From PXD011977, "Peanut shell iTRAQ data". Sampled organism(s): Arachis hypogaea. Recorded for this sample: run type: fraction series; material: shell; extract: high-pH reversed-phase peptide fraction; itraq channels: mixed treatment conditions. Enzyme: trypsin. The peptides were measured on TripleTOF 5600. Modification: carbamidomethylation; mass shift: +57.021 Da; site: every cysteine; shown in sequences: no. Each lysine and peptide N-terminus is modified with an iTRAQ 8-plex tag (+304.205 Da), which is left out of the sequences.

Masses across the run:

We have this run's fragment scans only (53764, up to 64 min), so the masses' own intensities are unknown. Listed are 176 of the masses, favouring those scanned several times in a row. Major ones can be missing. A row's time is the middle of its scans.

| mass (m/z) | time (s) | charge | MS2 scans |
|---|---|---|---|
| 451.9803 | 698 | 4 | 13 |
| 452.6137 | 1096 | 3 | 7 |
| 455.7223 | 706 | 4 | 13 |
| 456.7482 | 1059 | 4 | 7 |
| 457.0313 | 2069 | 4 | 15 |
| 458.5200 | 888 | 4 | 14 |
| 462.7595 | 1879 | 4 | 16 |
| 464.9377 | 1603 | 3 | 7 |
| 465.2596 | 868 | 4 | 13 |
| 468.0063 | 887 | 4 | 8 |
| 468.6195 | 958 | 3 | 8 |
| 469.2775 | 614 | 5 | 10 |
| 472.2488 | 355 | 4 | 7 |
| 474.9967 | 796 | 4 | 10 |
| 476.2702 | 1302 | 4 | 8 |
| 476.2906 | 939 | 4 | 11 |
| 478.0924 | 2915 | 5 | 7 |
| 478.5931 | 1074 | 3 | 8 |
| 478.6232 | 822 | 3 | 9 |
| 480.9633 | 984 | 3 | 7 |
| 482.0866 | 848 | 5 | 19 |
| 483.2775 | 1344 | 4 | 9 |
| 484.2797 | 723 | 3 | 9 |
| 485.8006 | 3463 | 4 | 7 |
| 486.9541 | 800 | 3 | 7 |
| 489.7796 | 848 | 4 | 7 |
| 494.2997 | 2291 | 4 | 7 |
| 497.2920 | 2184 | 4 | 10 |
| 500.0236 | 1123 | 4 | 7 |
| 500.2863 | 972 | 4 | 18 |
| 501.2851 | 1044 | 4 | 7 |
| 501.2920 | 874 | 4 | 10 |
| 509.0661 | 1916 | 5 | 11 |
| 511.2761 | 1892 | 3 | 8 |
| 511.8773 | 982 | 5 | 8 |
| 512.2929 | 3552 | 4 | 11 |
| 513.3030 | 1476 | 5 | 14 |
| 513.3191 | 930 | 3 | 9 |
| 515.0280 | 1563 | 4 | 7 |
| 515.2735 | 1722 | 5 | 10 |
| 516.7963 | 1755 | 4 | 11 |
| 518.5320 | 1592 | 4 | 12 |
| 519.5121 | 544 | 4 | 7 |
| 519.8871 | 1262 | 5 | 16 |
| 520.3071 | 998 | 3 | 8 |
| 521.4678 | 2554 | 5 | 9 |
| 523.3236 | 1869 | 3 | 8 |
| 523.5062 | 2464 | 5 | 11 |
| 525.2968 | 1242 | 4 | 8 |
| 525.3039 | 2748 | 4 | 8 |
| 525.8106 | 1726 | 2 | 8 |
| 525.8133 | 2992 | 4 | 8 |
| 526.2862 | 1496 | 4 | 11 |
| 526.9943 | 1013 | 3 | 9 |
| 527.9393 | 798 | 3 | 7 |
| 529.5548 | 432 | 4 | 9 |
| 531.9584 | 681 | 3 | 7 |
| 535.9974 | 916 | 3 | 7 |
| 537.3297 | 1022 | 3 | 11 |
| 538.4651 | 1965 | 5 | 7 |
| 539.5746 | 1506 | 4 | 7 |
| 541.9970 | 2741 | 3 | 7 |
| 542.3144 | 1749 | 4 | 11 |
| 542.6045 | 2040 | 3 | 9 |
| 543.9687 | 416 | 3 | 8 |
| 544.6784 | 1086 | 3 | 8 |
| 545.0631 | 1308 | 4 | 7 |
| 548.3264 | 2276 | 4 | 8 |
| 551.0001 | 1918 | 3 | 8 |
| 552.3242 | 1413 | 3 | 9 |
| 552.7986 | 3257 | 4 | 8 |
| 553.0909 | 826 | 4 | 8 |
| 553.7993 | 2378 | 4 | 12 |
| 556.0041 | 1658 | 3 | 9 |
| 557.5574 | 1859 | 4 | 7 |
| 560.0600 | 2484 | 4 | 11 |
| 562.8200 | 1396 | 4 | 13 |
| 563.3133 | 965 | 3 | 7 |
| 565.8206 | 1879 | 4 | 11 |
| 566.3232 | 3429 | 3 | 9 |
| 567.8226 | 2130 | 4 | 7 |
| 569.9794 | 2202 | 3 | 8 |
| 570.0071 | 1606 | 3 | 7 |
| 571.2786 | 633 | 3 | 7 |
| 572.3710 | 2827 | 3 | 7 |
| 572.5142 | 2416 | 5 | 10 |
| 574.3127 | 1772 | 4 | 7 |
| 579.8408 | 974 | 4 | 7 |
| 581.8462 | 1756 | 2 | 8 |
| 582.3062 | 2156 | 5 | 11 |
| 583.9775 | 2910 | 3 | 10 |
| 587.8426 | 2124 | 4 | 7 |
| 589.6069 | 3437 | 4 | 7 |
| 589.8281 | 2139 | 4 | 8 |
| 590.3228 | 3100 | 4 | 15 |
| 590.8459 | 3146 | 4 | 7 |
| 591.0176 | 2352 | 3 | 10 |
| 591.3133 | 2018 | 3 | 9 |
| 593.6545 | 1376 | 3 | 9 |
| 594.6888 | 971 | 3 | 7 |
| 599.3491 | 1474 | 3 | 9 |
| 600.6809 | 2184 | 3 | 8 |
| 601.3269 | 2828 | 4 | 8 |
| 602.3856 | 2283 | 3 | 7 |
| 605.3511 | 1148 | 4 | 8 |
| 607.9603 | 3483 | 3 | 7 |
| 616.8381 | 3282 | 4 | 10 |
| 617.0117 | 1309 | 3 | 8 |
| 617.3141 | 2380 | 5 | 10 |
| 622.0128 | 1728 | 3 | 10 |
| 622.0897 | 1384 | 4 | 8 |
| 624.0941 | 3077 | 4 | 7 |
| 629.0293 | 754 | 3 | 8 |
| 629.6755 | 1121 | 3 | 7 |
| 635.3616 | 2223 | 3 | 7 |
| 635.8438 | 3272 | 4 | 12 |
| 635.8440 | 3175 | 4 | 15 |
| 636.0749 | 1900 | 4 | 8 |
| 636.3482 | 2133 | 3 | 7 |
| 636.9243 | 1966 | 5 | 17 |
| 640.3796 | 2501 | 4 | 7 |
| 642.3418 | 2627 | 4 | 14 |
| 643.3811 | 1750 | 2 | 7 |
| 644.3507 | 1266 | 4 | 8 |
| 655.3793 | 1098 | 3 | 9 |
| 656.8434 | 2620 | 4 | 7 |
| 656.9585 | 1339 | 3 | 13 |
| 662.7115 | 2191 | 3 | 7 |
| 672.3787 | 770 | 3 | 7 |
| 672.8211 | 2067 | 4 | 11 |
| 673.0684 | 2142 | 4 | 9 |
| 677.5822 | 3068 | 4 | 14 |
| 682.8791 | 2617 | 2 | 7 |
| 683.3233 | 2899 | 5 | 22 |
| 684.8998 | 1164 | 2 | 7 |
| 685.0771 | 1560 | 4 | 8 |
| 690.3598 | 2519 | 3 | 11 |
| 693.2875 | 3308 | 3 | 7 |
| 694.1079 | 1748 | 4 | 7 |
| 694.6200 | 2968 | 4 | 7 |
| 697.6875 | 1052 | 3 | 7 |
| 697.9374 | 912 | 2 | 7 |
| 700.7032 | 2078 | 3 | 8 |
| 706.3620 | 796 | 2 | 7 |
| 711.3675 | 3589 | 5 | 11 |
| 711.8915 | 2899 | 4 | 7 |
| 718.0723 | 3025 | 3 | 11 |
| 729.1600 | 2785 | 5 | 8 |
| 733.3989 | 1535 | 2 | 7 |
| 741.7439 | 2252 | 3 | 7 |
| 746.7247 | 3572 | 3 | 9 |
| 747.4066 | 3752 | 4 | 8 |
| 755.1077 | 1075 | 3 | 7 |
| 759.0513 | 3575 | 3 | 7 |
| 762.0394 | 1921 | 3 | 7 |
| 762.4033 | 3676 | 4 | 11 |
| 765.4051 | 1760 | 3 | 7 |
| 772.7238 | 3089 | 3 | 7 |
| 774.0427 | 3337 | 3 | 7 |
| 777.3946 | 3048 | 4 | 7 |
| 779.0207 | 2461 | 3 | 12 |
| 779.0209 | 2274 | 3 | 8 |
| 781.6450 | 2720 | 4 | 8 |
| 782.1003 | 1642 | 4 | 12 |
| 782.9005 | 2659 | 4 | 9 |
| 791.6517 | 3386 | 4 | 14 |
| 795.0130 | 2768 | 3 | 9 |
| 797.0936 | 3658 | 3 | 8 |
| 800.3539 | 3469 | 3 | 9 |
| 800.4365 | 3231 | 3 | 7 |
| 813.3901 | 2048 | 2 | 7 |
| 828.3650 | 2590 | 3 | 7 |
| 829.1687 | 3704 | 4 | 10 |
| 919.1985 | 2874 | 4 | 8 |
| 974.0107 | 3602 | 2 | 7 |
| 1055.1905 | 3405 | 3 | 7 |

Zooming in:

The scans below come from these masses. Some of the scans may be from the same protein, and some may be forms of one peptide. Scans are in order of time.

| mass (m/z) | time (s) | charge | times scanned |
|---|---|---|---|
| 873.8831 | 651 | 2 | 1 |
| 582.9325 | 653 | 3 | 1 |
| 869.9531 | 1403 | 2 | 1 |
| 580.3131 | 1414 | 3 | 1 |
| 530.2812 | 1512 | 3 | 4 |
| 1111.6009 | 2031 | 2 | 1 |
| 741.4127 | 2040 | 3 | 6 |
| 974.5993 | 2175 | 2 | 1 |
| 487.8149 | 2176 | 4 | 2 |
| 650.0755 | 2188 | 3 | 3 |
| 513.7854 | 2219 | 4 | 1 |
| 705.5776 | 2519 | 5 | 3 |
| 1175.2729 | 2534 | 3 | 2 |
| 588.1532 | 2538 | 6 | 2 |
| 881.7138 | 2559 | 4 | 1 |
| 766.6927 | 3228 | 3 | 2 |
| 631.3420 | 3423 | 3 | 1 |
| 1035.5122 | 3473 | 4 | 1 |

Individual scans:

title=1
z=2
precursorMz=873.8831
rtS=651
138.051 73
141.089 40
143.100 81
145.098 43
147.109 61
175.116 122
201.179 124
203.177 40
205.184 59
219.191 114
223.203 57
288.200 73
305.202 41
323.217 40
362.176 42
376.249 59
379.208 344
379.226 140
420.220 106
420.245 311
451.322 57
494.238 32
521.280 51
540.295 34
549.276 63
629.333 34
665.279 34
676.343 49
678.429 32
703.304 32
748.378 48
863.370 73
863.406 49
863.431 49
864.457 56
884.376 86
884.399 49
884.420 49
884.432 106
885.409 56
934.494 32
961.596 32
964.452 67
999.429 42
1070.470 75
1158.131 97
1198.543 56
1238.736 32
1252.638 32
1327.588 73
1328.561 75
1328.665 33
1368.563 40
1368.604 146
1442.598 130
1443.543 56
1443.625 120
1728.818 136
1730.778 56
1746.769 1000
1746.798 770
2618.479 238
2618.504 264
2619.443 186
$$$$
Leading candidate: DEQADTTGMN(deam)GFR
Est. probability: 99%
Could also be: none
Ion assignments:
175.12 y1
379.21 y3
494.24 y4
884.40 y8
999.43 y9
1070.47 y10
420.25 b1
549.28 b2
748.38 b4
863.41 b5
964.45 b6
1368.60 b10
362.18 y3-NH3
665.28 y6-NH3
521.28 a2
1746.80 precursor

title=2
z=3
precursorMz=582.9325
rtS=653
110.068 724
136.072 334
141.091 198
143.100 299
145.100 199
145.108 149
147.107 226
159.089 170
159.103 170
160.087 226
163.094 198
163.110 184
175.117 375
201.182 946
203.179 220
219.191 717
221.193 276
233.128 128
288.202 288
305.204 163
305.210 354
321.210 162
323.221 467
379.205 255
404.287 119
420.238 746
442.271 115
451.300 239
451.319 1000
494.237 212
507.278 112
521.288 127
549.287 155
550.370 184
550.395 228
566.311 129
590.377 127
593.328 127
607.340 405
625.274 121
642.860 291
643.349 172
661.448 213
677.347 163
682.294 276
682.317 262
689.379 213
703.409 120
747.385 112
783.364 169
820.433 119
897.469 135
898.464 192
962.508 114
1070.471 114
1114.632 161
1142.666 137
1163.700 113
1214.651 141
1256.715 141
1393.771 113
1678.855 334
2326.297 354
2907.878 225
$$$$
Same neutral mass as scan 1, in a different charge state and at about the same time. Recurring here: scan 1's b1, b2, y1, y3, y4 and y10.
Leading candidate: DEQADTTGMN(deam)GFR
Est. probability: 99%
Could also be: none
Ion assignments:
175.12 y1
379.21 y3
494.24 y4
625.27 y5
682.29 y6
1070.47 y10
420.24 b1
549.29 b2
677.35 b3
521.29 a2
305.21 tag ion

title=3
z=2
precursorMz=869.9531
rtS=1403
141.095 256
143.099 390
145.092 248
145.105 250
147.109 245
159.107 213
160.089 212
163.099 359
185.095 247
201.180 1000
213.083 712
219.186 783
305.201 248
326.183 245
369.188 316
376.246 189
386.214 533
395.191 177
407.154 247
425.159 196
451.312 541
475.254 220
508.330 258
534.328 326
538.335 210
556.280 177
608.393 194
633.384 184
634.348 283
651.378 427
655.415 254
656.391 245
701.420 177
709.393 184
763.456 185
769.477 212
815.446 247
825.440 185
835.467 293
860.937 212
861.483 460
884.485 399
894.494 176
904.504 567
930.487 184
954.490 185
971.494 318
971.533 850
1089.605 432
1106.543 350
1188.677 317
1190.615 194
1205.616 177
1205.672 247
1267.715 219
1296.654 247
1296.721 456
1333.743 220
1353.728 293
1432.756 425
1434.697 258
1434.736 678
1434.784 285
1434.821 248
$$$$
Leading candidate: TQVSDYELIPGGR
Est. probability: 90%
Could also be: none
Ion assignments:
386.21 y4
904.50 y8
1106.54 y10
1205.62 y11
534.33 b2
633.38 b3
1353.73 b9
369.19 y4-NH3
1432.76 b10-H2O

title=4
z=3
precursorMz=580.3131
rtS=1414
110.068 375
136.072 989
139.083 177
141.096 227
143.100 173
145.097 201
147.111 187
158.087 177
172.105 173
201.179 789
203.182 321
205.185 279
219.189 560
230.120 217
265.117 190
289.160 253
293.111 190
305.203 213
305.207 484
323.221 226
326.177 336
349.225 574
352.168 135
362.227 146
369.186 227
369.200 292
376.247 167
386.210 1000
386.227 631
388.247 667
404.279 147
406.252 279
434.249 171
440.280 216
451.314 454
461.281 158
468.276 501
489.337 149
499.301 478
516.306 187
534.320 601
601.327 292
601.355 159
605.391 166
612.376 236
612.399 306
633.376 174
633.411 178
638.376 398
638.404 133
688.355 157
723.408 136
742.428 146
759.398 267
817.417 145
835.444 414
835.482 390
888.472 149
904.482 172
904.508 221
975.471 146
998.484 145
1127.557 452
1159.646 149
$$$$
The same neutral mass as scan 3, in a different charge state and at about the same time. Recurring here: that scan's b2, b3 and y4.
Leading candidate: TQVSDYELIPGGR
Est. probability: 99%
Could also be: none
Ion assignments:
289.16 y3
386.21 y4
499.30 y5
612.38 y6
904.48 y8
406.25 b1
534.32 b2
633.38 b3
835.44 b5
998.48 b6
1127.56 b7
369.19 y4-NH3
723.41 y7-H2O
516.31 b2-H2O
817.42 b5-H2O
605.39 a3
136.07 immonium Y

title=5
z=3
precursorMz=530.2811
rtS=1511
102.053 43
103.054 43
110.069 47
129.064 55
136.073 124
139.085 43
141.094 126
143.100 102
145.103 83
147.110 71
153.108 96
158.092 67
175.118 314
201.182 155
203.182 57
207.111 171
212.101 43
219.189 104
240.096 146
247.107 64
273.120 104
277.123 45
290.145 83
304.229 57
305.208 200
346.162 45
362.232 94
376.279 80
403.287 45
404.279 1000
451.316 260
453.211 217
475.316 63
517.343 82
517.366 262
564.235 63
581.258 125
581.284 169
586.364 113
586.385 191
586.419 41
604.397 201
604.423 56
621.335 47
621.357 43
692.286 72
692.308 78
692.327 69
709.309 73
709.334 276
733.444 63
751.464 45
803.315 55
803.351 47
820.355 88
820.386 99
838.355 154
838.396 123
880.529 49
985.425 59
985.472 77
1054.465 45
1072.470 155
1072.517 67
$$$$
Leading candidate: VISFEQQYDR
Est. probability: 99%
Could also be: none
Ion assignments:
175.12 y1
290.15 y2
453.21 y3
581.26 y4
709.33 y5
838.36 y6
985.43 y7
1072.47 y8
404.28 b1
517.37 b2
604.40 b3
751.46 b4
158.09 y1-NH3
273.12 y2-NH3
564.24 y4-NH3
692.31 y5-NH3
346.16 y5-H2O++
820.36 y6-H2O
1054.47 y8-H2O
586.39 b3-H2O
733.44 b4-H2O
376.28 a1
136.07 immonium Y

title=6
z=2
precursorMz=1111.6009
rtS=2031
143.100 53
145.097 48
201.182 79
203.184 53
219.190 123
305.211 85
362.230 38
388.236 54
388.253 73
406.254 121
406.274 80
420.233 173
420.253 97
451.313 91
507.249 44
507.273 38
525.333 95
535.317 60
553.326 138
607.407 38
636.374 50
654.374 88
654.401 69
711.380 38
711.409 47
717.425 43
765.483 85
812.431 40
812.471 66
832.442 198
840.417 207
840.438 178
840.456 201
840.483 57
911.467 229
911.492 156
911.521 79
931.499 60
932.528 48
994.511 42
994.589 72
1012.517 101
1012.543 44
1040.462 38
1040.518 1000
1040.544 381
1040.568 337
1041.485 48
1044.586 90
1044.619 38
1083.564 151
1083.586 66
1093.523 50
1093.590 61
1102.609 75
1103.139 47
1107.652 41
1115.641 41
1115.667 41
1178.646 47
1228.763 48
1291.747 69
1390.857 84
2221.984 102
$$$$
Leading candidate: DSPLDVIAINDTGGVK
Est. probability: 99%
Could also be: none
Ion assignments:
451.31 y1
607.41 y3
765.48 y5
1107.65 y8
1178.65 y9
1291.75 y10
420.23 b1
507.27 b2
832.44 b5
931.50 b6
1044.59 b7
1115.64 b8
1102.61 precursor-H2O++
305.21 tag ion

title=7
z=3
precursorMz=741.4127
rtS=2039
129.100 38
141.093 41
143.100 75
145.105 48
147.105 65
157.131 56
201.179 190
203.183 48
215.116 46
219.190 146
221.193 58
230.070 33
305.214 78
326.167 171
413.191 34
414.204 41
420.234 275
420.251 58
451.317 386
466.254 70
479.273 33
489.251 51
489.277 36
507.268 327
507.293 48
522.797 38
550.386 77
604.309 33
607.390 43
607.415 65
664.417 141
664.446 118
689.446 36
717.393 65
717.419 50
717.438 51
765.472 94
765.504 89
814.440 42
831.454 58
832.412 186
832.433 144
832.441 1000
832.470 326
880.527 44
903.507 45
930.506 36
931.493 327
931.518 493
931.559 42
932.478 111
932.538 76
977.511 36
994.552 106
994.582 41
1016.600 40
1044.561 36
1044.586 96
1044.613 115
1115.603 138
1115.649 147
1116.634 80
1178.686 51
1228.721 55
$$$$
The same neutral mass as scan 6, at another charge and at about the same time. Shared peaks include that scan's b1, b2, b5, b6, b7, y1, y3 and y5.
Leading candidate: DSPLDVIAINDTGGVK
Est. probability: 99%
Could also be: none
Ion assignments:
451.32 y1
550.39 y2
607.42 y3
664.42 y4
765.47 y5
994.55 y7
1178.69 y9
420.23 b1
507.27 b2
717.42 b4
832.43 b5
931.49 b6
1044.59 b7
1115.60 b8
1228.72 b9
977.51 y7-NH3
814.44 b5-H2O
479.27 a2
903.51 a6
305.21 tag ion

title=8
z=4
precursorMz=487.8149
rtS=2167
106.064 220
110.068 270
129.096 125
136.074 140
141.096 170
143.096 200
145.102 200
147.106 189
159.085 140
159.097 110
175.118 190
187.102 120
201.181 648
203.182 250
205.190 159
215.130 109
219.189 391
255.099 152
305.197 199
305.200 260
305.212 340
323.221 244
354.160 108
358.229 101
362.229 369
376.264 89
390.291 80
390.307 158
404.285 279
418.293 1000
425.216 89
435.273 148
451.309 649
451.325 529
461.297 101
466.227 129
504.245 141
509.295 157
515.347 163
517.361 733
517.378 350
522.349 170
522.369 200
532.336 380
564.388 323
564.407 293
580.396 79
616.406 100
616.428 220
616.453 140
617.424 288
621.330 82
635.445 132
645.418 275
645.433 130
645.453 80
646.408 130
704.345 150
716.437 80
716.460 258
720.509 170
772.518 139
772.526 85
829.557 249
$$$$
Leading candidate: IVVVGAGSAGLGVLK
Est. probability: 90%
Could also be: none
Ion assignments:
451.33 y1
564.41 y2
716.44 y13++
418.29 b1
517.36 b2
616.43 b3
772.53 b5
645.45 y3-H2O
390.31 a1
305.21 tag ion

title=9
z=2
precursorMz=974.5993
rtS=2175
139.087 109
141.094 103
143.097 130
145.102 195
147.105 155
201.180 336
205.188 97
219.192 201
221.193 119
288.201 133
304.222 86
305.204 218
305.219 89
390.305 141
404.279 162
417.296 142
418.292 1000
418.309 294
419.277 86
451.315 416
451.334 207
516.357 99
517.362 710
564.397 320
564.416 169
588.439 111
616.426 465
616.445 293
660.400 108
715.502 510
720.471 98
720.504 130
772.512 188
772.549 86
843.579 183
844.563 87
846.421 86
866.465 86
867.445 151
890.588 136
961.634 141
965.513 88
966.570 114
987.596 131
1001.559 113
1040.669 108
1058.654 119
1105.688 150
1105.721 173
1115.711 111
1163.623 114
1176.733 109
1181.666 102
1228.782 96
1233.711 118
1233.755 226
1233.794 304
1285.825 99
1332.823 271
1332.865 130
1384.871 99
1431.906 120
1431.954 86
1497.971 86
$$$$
The same neutral mass as scan 8, at another charge and at about the same time. Recurring here: that scan's b1, b2, b3, b5, y1 and y2.
Leading candidate: IVVVGAGSAGLGVLK
Est. probability: 99%
Could also be: none
Ion assignments:
451.32 y1
564.40 y2
720.50 y4
890.59 y6
961.63 y7
1105.69 y9
1176.73 y10
1233.76 y11
1332.82 y12
1431.91 y13
418.29 b1
517.36 b2
616.43 b3
715.50 b4
772.51 b5
987.60 b8
1058.65 b9
1384.87 b13
390.31 a1
588.44 a3

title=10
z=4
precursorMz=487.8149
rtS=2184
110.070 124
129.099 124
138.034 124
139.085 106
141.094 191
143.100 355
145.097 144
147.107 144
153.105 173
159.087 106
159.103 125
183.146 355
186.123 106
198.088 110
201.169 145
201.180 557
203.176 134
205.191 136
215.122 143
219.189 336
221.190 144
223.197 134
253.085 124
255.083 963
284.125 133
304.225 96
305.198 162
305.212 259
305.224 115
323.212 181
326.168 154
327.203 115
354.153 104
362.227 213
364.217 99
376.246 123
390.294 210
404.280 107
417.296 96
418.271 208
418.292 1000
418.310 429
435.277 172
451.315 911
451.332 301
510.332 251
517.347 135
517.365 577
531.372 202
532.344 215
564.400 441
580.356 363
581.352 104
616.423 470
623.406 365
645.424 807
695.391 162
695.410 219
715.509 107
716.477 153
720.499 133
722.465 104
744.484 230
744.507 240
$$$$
Same precursor as scan 8 and at about the same time. The peaks in common include scan 8's b1, b2, b3, y1 and y2.
Leading candidate: IVVVGAGSAGLGVLK
Est. probability: 99%
Could also be: none
Ion assignments:
451.32 y1
564.40 y2
720.50 y4
417.30 y5++
418.29 b1
517.37 b2
616.42 b3
715.51 b4
580.36 y10-NH3++
390.29 a1
327.20 VVGA internal
305.21 tag ion

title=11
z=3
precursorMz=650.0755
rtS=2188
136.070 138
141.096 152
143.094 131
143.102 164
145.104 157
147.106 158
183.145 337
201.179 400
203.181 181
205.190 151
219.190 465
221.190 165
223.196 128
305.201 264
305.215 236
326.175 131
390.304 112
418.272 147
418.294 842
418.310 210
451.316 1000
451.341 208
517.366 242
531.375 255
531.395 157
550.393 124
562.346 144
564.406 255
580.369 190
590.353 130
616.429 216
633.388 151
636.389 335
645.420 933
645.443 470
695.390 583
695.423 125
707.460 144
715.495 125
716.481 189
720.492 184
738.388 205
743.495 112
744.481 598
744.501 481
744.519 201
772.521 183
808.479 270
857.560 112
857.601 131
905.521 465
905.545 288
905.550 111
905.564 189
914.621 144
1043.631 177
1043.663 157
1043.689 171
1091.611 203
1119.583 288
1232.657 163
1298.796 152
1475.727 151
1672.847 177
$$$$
Same neutral mass as scan 9, at another charge and at about the same time. The peaks in common include scan 9's b1, b2, b3, b4, b5, y1, y2 and y4.
Leading candidate: IVVVGAGSAGLGVLK
Est. probability: 99%
Could also be: none
Ion assignments:
451.32 y1
564.41 y2
720.49 y4
418.29 b1
517.37 b2
616.43 b3
715.50 b4
772.52 b5
390.30 a1

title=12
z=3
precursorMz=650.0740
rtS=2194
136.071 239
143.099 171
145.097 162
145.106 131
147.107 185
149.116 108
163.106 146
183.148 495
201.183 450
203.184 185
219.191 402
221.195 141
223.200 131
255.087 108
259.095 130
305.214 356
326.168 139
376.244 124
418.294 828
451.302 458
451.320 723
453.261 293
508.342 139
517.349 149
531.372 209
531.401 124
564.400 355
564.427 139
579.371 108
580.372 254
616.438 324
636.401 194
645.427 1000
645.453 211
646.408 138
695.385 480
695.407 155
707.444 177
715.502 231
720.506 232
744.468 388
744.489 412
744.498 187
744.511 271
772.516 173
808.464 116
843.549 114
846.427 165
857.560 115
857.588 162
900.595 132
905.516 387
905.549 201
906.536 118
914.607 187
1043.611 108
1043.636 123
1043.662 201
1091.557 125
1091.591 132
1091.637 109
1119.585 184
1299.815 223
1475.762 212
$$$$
Same precursor as scan 11 and at about the same time. The peaks in common include that scan's b1, b3, b4, b5, y1, y2 and y4.
Leading candidate: IVVVGAGSAGLGVLK
Est. probability: 99%
Could also be: none
Ion assignments:
451.32 y1
564.40 y2
720.51 y4
418.29 b1
616.44 b3
715.50 b4
772.52 b5
843.55 b6
900.60 b7
707.44 y13-H2O++
305.21 tag ion

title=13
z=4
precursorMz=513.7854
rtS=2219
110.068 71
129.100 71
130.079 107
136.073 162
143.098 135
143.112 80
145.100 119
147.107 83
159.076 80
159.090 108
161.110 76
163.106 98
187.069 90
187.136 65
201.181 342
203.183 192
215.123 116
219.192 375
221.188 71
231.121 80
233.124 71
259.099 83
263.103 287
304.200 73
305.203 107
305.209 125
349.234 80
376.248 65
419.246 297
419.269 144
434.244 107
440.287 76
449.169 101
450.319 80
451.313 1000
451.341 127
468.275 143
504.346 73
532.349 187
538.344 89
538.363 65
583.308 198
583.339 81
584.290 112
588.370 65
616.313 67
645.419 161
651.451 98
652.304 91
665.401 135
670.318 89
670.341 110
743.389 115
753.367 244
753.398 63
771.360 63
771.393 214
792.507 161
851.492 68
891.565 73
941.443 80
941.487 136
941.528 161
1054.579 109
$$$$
Leading candidate: YDSTLGIFDADVK
Est. probability: 99%
Could also be: none
Ion assignments:
451.31 y1
665.40 y3
851.49 y5
468.28 b1
583.31 b2
670.34 b3
771.39 b4
941.49 b6
1054.58 b7
753.37 b4-H2O
440.29 a1
743.39 a4
449.17 FDAD internal
136.07 immonium Y

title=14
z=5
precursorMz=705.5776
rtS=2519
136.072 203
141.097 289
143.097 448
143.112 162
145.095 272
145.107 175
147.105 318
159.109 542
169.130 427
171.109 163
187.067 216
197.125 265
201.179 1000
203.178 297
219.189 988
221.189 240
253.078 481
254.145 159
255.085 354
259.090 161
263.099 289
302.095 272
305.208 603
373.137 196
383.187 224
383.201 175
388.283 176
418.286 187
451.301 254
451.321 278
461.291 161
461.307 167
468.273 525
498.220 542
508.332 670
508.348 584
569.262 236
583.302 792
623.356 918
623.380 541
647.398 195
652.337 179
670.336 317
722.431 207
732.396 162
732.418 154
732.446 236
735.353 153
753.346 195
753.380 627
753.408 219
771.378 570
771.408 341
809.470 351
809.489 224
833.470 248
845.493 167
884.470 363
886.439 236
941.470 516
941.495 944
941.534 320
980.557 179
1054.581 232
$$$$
Compared with scan 13, this peptide measures about 1471.74 Da heavier. Shared peaks include scan 13's b1, b2, b3, b4, b6, b7 and y1.
Leading candidate: YDSTLGIFDADVKPVGEDAISVDGK
Est. probability: 99%
Could also be: none
Ion assignments:
451.32 y1
508.33 y2
623.36 y3
722.43 y4
809.47 y5
468.27 b1
583.30 b2
670.34 b3
771.38 b4
884.47 b5
941.50 b6
1054.58 b7
652.34 b3-H2O
753.38 b4-H2O
373.14 GEDA internal
498.22 PVGED internal
647.40 DVK internal

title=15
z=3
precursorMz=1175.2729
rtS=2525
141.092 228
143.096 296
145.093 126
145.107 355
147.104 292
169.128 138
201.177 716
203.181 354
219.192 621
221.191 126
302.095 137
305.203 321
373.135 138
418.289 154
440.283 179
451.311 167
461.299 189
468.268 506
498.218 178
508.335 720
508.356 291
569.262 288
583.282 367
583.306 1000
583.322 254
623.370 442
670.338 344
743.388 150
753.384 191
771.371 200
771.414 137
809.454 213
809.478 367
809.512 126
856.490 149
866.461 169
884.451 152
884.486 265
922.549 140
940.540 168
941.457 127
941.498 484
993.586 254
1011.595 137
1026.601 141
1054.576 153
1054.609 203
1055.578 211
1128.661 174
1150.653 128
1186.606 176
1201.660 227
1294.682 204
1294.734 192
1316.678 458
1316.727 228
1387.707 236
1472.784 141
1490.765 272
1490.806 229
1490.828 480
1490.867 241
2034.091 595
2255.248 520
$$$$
Same neutral mass as scan 14, in a different charge state and at about the same time. Shared peaks include that scan's b4, b5, b6, b7, y1, y2, y3 and y5.
Leading candidate: YDSTLGIFDADVKPVGEDAISVDGK
Est. probability: 99%
Could also be: none
Ion assignments:
451.31 y1
508.34 y2
623.37 y3
809.48 y5
922.55 y6
993.59 y7
1294.68 y10
1490.81 y12
1011.60 y14++
468.27 b1
583.31 b2
670.34 b3
771.37 b4
884.45 b5
941.50 b6
1054.58 b7
1201.66 b8
1316.68 b9
1387.71 b10
2034.09 b13
1472.78 y12-H2O
753.38 b4-H2O
866.46 b5-H2O
440.28 a1
743.39 a4
373.14 GEDA internal
498.22 PVGED internal
569.26 PVGEDA internal

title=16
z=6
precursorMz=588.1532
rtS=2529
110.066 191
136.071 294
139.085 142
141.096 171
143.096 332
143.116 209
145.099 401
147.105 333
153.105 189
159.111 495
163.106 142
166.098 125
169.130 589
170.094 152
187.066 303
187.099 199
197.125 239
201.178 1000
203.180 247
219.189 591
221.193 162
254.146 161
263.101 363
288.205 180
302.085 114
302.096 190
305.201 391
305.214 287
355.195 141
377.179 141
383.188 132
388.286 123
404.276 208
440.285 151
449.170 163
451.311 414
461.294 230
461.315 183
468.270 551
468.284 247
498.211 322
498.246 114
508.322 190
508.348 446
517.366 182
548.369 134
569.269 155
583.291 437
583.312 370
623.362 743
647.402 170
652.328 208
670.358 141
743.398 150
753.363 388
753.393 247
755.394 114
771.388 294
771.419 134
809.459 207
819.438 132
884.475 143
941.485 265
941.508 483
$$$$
Same neutral mass as scan 14, in a different charge state and at about the same time. Shared peaks include that scan's b1, b2, b4, b5, b6, y1, y3 and y5.
Leading candidate: YDSTLGIFDADVKPVGEDAISVDGK
Est. probability: 90%
Could also be: none
Ion assignments:
451.31 y1
508.35 y2
623.36 y3
809.46 y5
468.27 b1
583.31 b2
771.39 b4
884.48 b5
941.49 b6
652.33 b3-H2O
753.36 b4-H2O
440.29 a1
302.10 DAD internal
383.19 PVGE internal
647.40 DVK internal
305.21 tag ion

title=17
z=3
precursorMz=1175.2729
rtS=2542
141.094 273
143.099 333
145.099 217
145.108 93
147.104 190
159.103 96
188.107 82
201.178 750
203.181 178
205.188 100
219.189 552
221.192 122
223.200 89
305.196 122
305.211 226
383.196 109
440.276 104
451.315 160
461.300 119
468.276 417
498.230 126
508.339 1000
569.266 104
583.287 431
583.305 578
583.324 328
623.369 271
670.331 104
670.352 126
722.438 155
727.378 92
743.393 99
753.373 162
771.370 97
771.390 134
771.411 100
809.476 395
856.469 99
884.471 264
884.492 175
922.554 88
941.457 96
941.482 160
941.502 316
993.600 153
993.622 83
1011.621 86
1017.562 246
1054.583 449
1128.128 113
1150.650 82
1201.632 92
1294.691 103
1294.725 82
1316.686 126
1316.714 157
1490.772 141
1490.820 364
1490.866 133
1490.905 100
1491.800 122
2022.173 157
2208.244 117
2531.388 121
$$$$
The same precursor as scan 15 and at about the same time. The peaks in common include scan 15's y1, y2, y3, y5, y6, y7, y10 and y12.
Leading candidate: YDSTLGIFDADVKPVGEDAISVDGK
Est. probability: 99%
Could also be: none
Ion assignments:
451.32 y1
508.34 y2
623.37 y3
722.44 y4
809.48 y5
922.55 y6
993.60 y7
1294.69 y10
1490.82 y12
2022.17 y14
2208.24 y16
468.28 b1
583.31 b2
670.33 b3
771.39 b4
884.47 b5
941.48 b6
1054.58 b7
1201.63 b8
1316.69 b9
1017.56 b13++
753.37 b4-H2O
440.28 a1
743.39 a4
383.20 PVGE internal

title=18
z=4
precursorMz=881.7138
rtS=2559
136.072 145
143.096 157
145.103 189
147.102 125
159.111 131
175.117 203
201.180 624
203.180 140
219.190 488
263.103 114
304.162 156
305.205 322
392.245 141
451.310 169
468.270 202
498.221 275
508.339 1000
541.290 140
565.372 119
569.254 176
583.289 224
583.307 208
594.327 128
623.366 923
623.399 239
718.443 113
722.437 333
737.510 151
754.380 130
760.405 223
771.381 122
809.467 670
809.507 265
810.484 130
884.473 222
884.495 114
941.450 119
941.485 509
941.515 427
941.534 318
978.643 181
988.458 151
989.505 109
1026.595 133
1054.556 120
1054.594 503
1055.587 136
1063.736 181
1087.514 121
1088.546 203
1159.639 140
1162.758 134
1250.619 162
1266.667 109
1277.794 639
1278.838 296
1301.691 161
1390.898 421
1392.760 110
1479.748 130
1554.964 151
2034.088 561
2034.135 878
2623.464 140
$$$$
Same neutral mass as scan 14, in a different charge state. Recurring here: that scan's b4, b5, b6, y1, y2, y3, y4 and y5.
Leading candidate: YDSTLGIFDADVKPVGEDAISVDGK
Est. probability: 99%
Could also be: none
Ion assignments:
451.31 y1
508.34 y2
623.37 y3
722.44 y4
809.47 y5
468.27 b1
583.31 b2
771.38 b4
884.47 b5
941.49 b6
1054.56 b7
2034.09 b13
1301.69 b19++
498.22 PVGED internal
569.25 PVGEDA internal
718.44 ADVK internal

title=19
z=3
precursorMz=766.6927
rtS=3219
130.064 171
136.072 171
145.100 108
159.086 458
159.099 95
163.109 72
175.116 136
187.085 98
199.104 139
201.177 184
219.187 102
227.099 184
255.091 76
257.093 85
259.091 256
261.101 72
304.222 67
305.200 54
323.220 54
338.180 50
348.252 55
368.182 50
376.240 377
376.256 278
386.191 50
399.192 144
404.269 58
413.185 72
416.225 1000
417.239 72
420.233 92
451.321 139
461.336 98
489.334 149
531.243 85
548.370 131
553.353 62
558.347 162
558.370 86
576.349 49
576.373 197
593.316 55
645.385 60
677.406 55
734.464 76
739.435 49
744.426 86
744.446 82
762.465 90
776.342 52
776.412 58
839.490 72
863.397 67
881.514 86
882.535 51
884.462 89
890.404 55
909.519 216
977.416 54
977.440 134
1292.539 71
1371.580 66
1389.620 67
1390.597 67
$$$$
Leading candidate: ALSWFPEWSNNMDPSGR
Est. probability: 99%
Could also be: none
Ion assignments:
175.12 y1
416.23 y4
531.24 y5
776.34 y7
977.42 y9
1292.54 y11
1389.62 y12
376.26 b1
489.33 b2
576.37 b3
909.52 b5
399.19 y4-NH3
1371.58 y12-H2O
558.35 b3-H2O
744.43 b4-H2O
348.25 a1
461.34 a2
548.37 a3
413.19 PEW internal

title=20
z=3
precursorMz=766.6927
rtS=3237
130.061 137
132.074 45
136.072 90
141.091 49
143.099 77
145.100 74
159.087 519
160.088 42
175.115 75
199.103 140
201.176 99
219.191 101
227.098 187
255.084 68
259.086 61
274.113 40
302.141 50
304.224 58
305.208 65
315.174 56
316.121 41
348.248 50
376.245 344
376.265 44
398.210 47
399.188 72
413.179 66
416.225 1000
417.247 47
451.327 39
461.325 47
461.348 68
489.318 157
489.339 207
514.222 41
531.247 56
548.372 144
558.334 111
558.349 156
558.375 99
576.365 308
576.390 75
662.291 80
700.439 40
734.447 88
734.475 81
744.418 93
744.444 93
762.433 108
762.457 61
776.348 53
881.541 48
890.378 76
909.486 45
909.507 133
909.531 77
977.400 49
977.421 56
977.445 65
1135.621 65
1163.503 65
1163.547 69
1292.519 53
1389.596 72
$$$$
The same precursor as scan 19 and at about the same time. The peaks in common include that scan's b3, b5, y4, y5, y7, y9, y11 and y12.
Leading candidate: ALSWFPEWSNNMDPSGR
Est. probability: 99%
Could also be: none
Ion assignments:
160.09 y3++
416.23 y4
531.25 y5
662.29 y6
776.35 y7
890.38 y8
977.42 y9
1163.50 y10
1292.52 y11
1389.60 y12
376.25 b1
489.34 b2
576.37 b3
762.46 b4
909.51 b5
1135.62 b7
302.14 y3-NH3
398.21 y4-H2O
514.22 y5-NH3
558.35 b3-H2O
744.44 b4-H2O
348.25 a1
461.35 a2
548.37 a3
734.45 a4
413.18 PEW internal

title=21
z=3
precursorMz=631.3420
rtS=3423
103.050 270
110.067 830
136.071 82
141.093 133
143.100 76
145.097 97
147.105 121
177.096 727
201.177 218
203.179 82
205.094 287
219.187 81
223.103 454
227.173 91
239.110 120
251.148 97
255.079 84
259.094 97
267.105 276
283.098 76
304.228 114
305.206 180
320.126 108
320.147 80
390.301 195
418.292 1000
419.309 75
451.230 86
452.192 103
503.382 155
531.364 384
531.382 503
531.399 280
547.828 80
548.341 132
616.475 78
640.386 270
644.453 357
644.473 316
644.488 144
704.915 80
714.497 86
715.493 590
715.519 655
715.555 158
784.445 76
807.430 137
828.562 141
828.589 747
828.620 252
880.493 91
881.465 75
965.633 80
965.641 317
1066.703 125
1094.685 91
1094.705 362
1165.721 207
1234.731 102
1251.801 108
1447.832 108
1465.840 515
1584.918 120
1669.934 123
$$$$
Leading candidate: LLLAIHEANEGFGFG
Est. probability: 99%
Could also be: none
Ion assignments:
418.29 b1
531.38 b2
644.47 b3
715.49 b4
828.59 b5
965.64 b6
1094.69 b7
1165.72 b8
640.39 b9++
704.92 b10++
1465.84 b11
1669.93 b13
1447.83 b11-H2O
390.30 a1
503.38 a2
616.48 a3
451.23 AIHE internal
452.19 HEAN internal

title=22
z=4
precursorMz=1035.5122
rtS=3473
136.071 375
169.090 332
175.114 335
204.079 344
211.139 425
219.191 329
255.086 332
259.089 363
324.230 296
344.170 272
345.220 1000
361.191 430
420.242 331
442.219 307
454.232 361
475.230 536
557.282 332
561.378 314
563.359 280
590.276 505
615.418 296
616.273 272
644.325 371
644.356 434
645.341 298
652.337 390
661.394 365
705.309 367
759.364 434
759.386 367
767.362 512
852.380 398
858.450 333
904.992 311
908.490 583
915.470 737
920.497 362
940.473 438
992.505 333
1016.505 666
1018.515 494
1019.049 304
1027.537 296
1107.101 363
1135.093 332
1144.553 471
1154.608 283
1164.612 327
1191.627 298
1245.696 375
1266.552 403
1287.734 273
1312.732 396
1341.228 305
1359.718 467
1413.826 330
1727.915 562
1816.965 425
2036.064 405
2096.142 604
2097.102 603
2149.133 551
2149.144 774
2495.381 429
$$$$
Leading candidate: QIDMAGLMSQVLHSPALN(deam)GLLEGVSQQTGVDSPN(deam)GLR
Est. probability: 80%
Could also be: none
Ion assignments:
345.22 y3
644.33 y6
759.36 y7
915.47 y9
1016.51 y10
1144.55 y11
661.39 b3
920.50 b6
1164.61 b8
908.49 b14++
992.51 b16++
2097.10 b17
1135.09 b19++
1191.63 b20++
644.36 b3-NH3
454.23 PALN(deam)G internal

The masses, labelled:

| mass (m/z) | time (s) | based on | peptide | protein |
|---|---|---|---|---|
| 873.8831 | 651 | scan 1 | DEQADTTGMN(deam)GFR | Ubiquitin-like domain-containing protein (A0A444YG33) |
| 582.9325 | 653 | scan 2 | DEQADTTGMN(deam)GFR | Ubiquitin-like domain-containing protein (A0A444YG33) |
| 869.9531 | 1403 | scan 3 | TQVSDYELIPGGR | HECT-type E3 ubiquitin transferase (A0A444Y9S2) |
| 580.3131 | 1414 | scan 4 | TQVSDYELIPGGR | HECT-type E3 ubiquitin transferase (A0A444Y9S2) |
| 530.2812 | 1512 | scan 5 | VISFEQQYDR | Malic enzyme (A0A445ADN6) |
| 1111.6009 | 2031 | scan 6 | DSPLDVIAINDTGGVK | Glyceraldehyde-3-phosphate dehydrogenase (F8UX79) |
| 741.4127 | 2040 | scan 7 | DSPLDVIAINDTGGVK | Glyceraldehyde-3-phosphate dehydrogenase (F8UX79) |
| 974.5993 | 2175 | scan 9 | IVVVGAGSAGLGVLK | Malic enzyme (A0A445ADN6) |
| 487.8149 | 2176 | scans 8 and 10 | IVVVGAGSAGLGVLK | Malic enzyme (A0A445ADN6) |
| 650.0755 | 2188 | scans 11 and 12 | IVVVGAGSAGLGVLK | Malic enzyme (A0A445ADN6) |
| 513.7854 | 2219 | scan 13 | YDSTLGIFDADVK | Glyceraldehyde-3-phosphate dehydrogenase (F8UX79) |
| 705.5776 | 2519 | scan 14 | YDSTLGIFDADVKPVGEDAISVDGK | Glyceraldehyde-3-phosphate dehydrogenase (F8UX79) |
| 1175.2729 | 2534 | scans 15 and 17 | YDSTLGIFDADVKPVGEDAISVDGK | Glyceraldehyde-3-phosphate dehydrogenase (F8UX79) |
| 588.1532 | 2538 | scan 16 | YDSTLGIFDADVKPVGEDAISVDGK | Glyceraldehyde-3-phosphate dehydrogenase (F8UX79) |
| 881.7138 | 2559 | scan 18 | YDSTLGIFDADVKPVGEDAISVDGK | Glyceraldehyde-3-phosphate dehydrogenase (F8UX79) |
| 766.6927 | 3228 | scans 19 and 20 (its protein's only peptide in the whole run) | ALSWFPEWSNNMDPSGR | Asparagine synthetase [glutamine-hydrolyzing] (A0A445AMV9) (rests on one peptide) |
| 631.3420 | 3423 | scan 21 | LLLAIHEANEGFGFG | HECT-type E3 ubiquitin transferase (A0A444Y9S2) |
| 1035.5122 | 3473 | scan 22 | QIDMAGLMSQVLHSPALN(deam)GLLEGVSQQTGVDSPN(deam)GLR (uncertain) | Ubiquitin-like domain-containing protein (A0A444YG33), if the peptide is right |

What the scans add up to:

- Scans 3, 4 and 21: 2 peptides of HECT-type E3 ubiquitin transferase (Ahy_B07g086471, A0A444Y9S2). These scans cover residues 3469-3481 and 3647-3661 of its 3661 residues.
- Scans 5, 8, 9, 10, 11 and 12: 2 peptides of Malic enzyme (Ahy_B02g058031, A0A445ADN6). These scans cover residues 66-75 and 327-341 of its 604 residues.
- Scans 6, 7, 13, 14, 15, 16, 17 and 18: 3 peptides of Glyceraldehyde-3-phosphate dehydrogenase (F8UX79). These scans cover residues 94-109 and 117-141 of its 405 residues.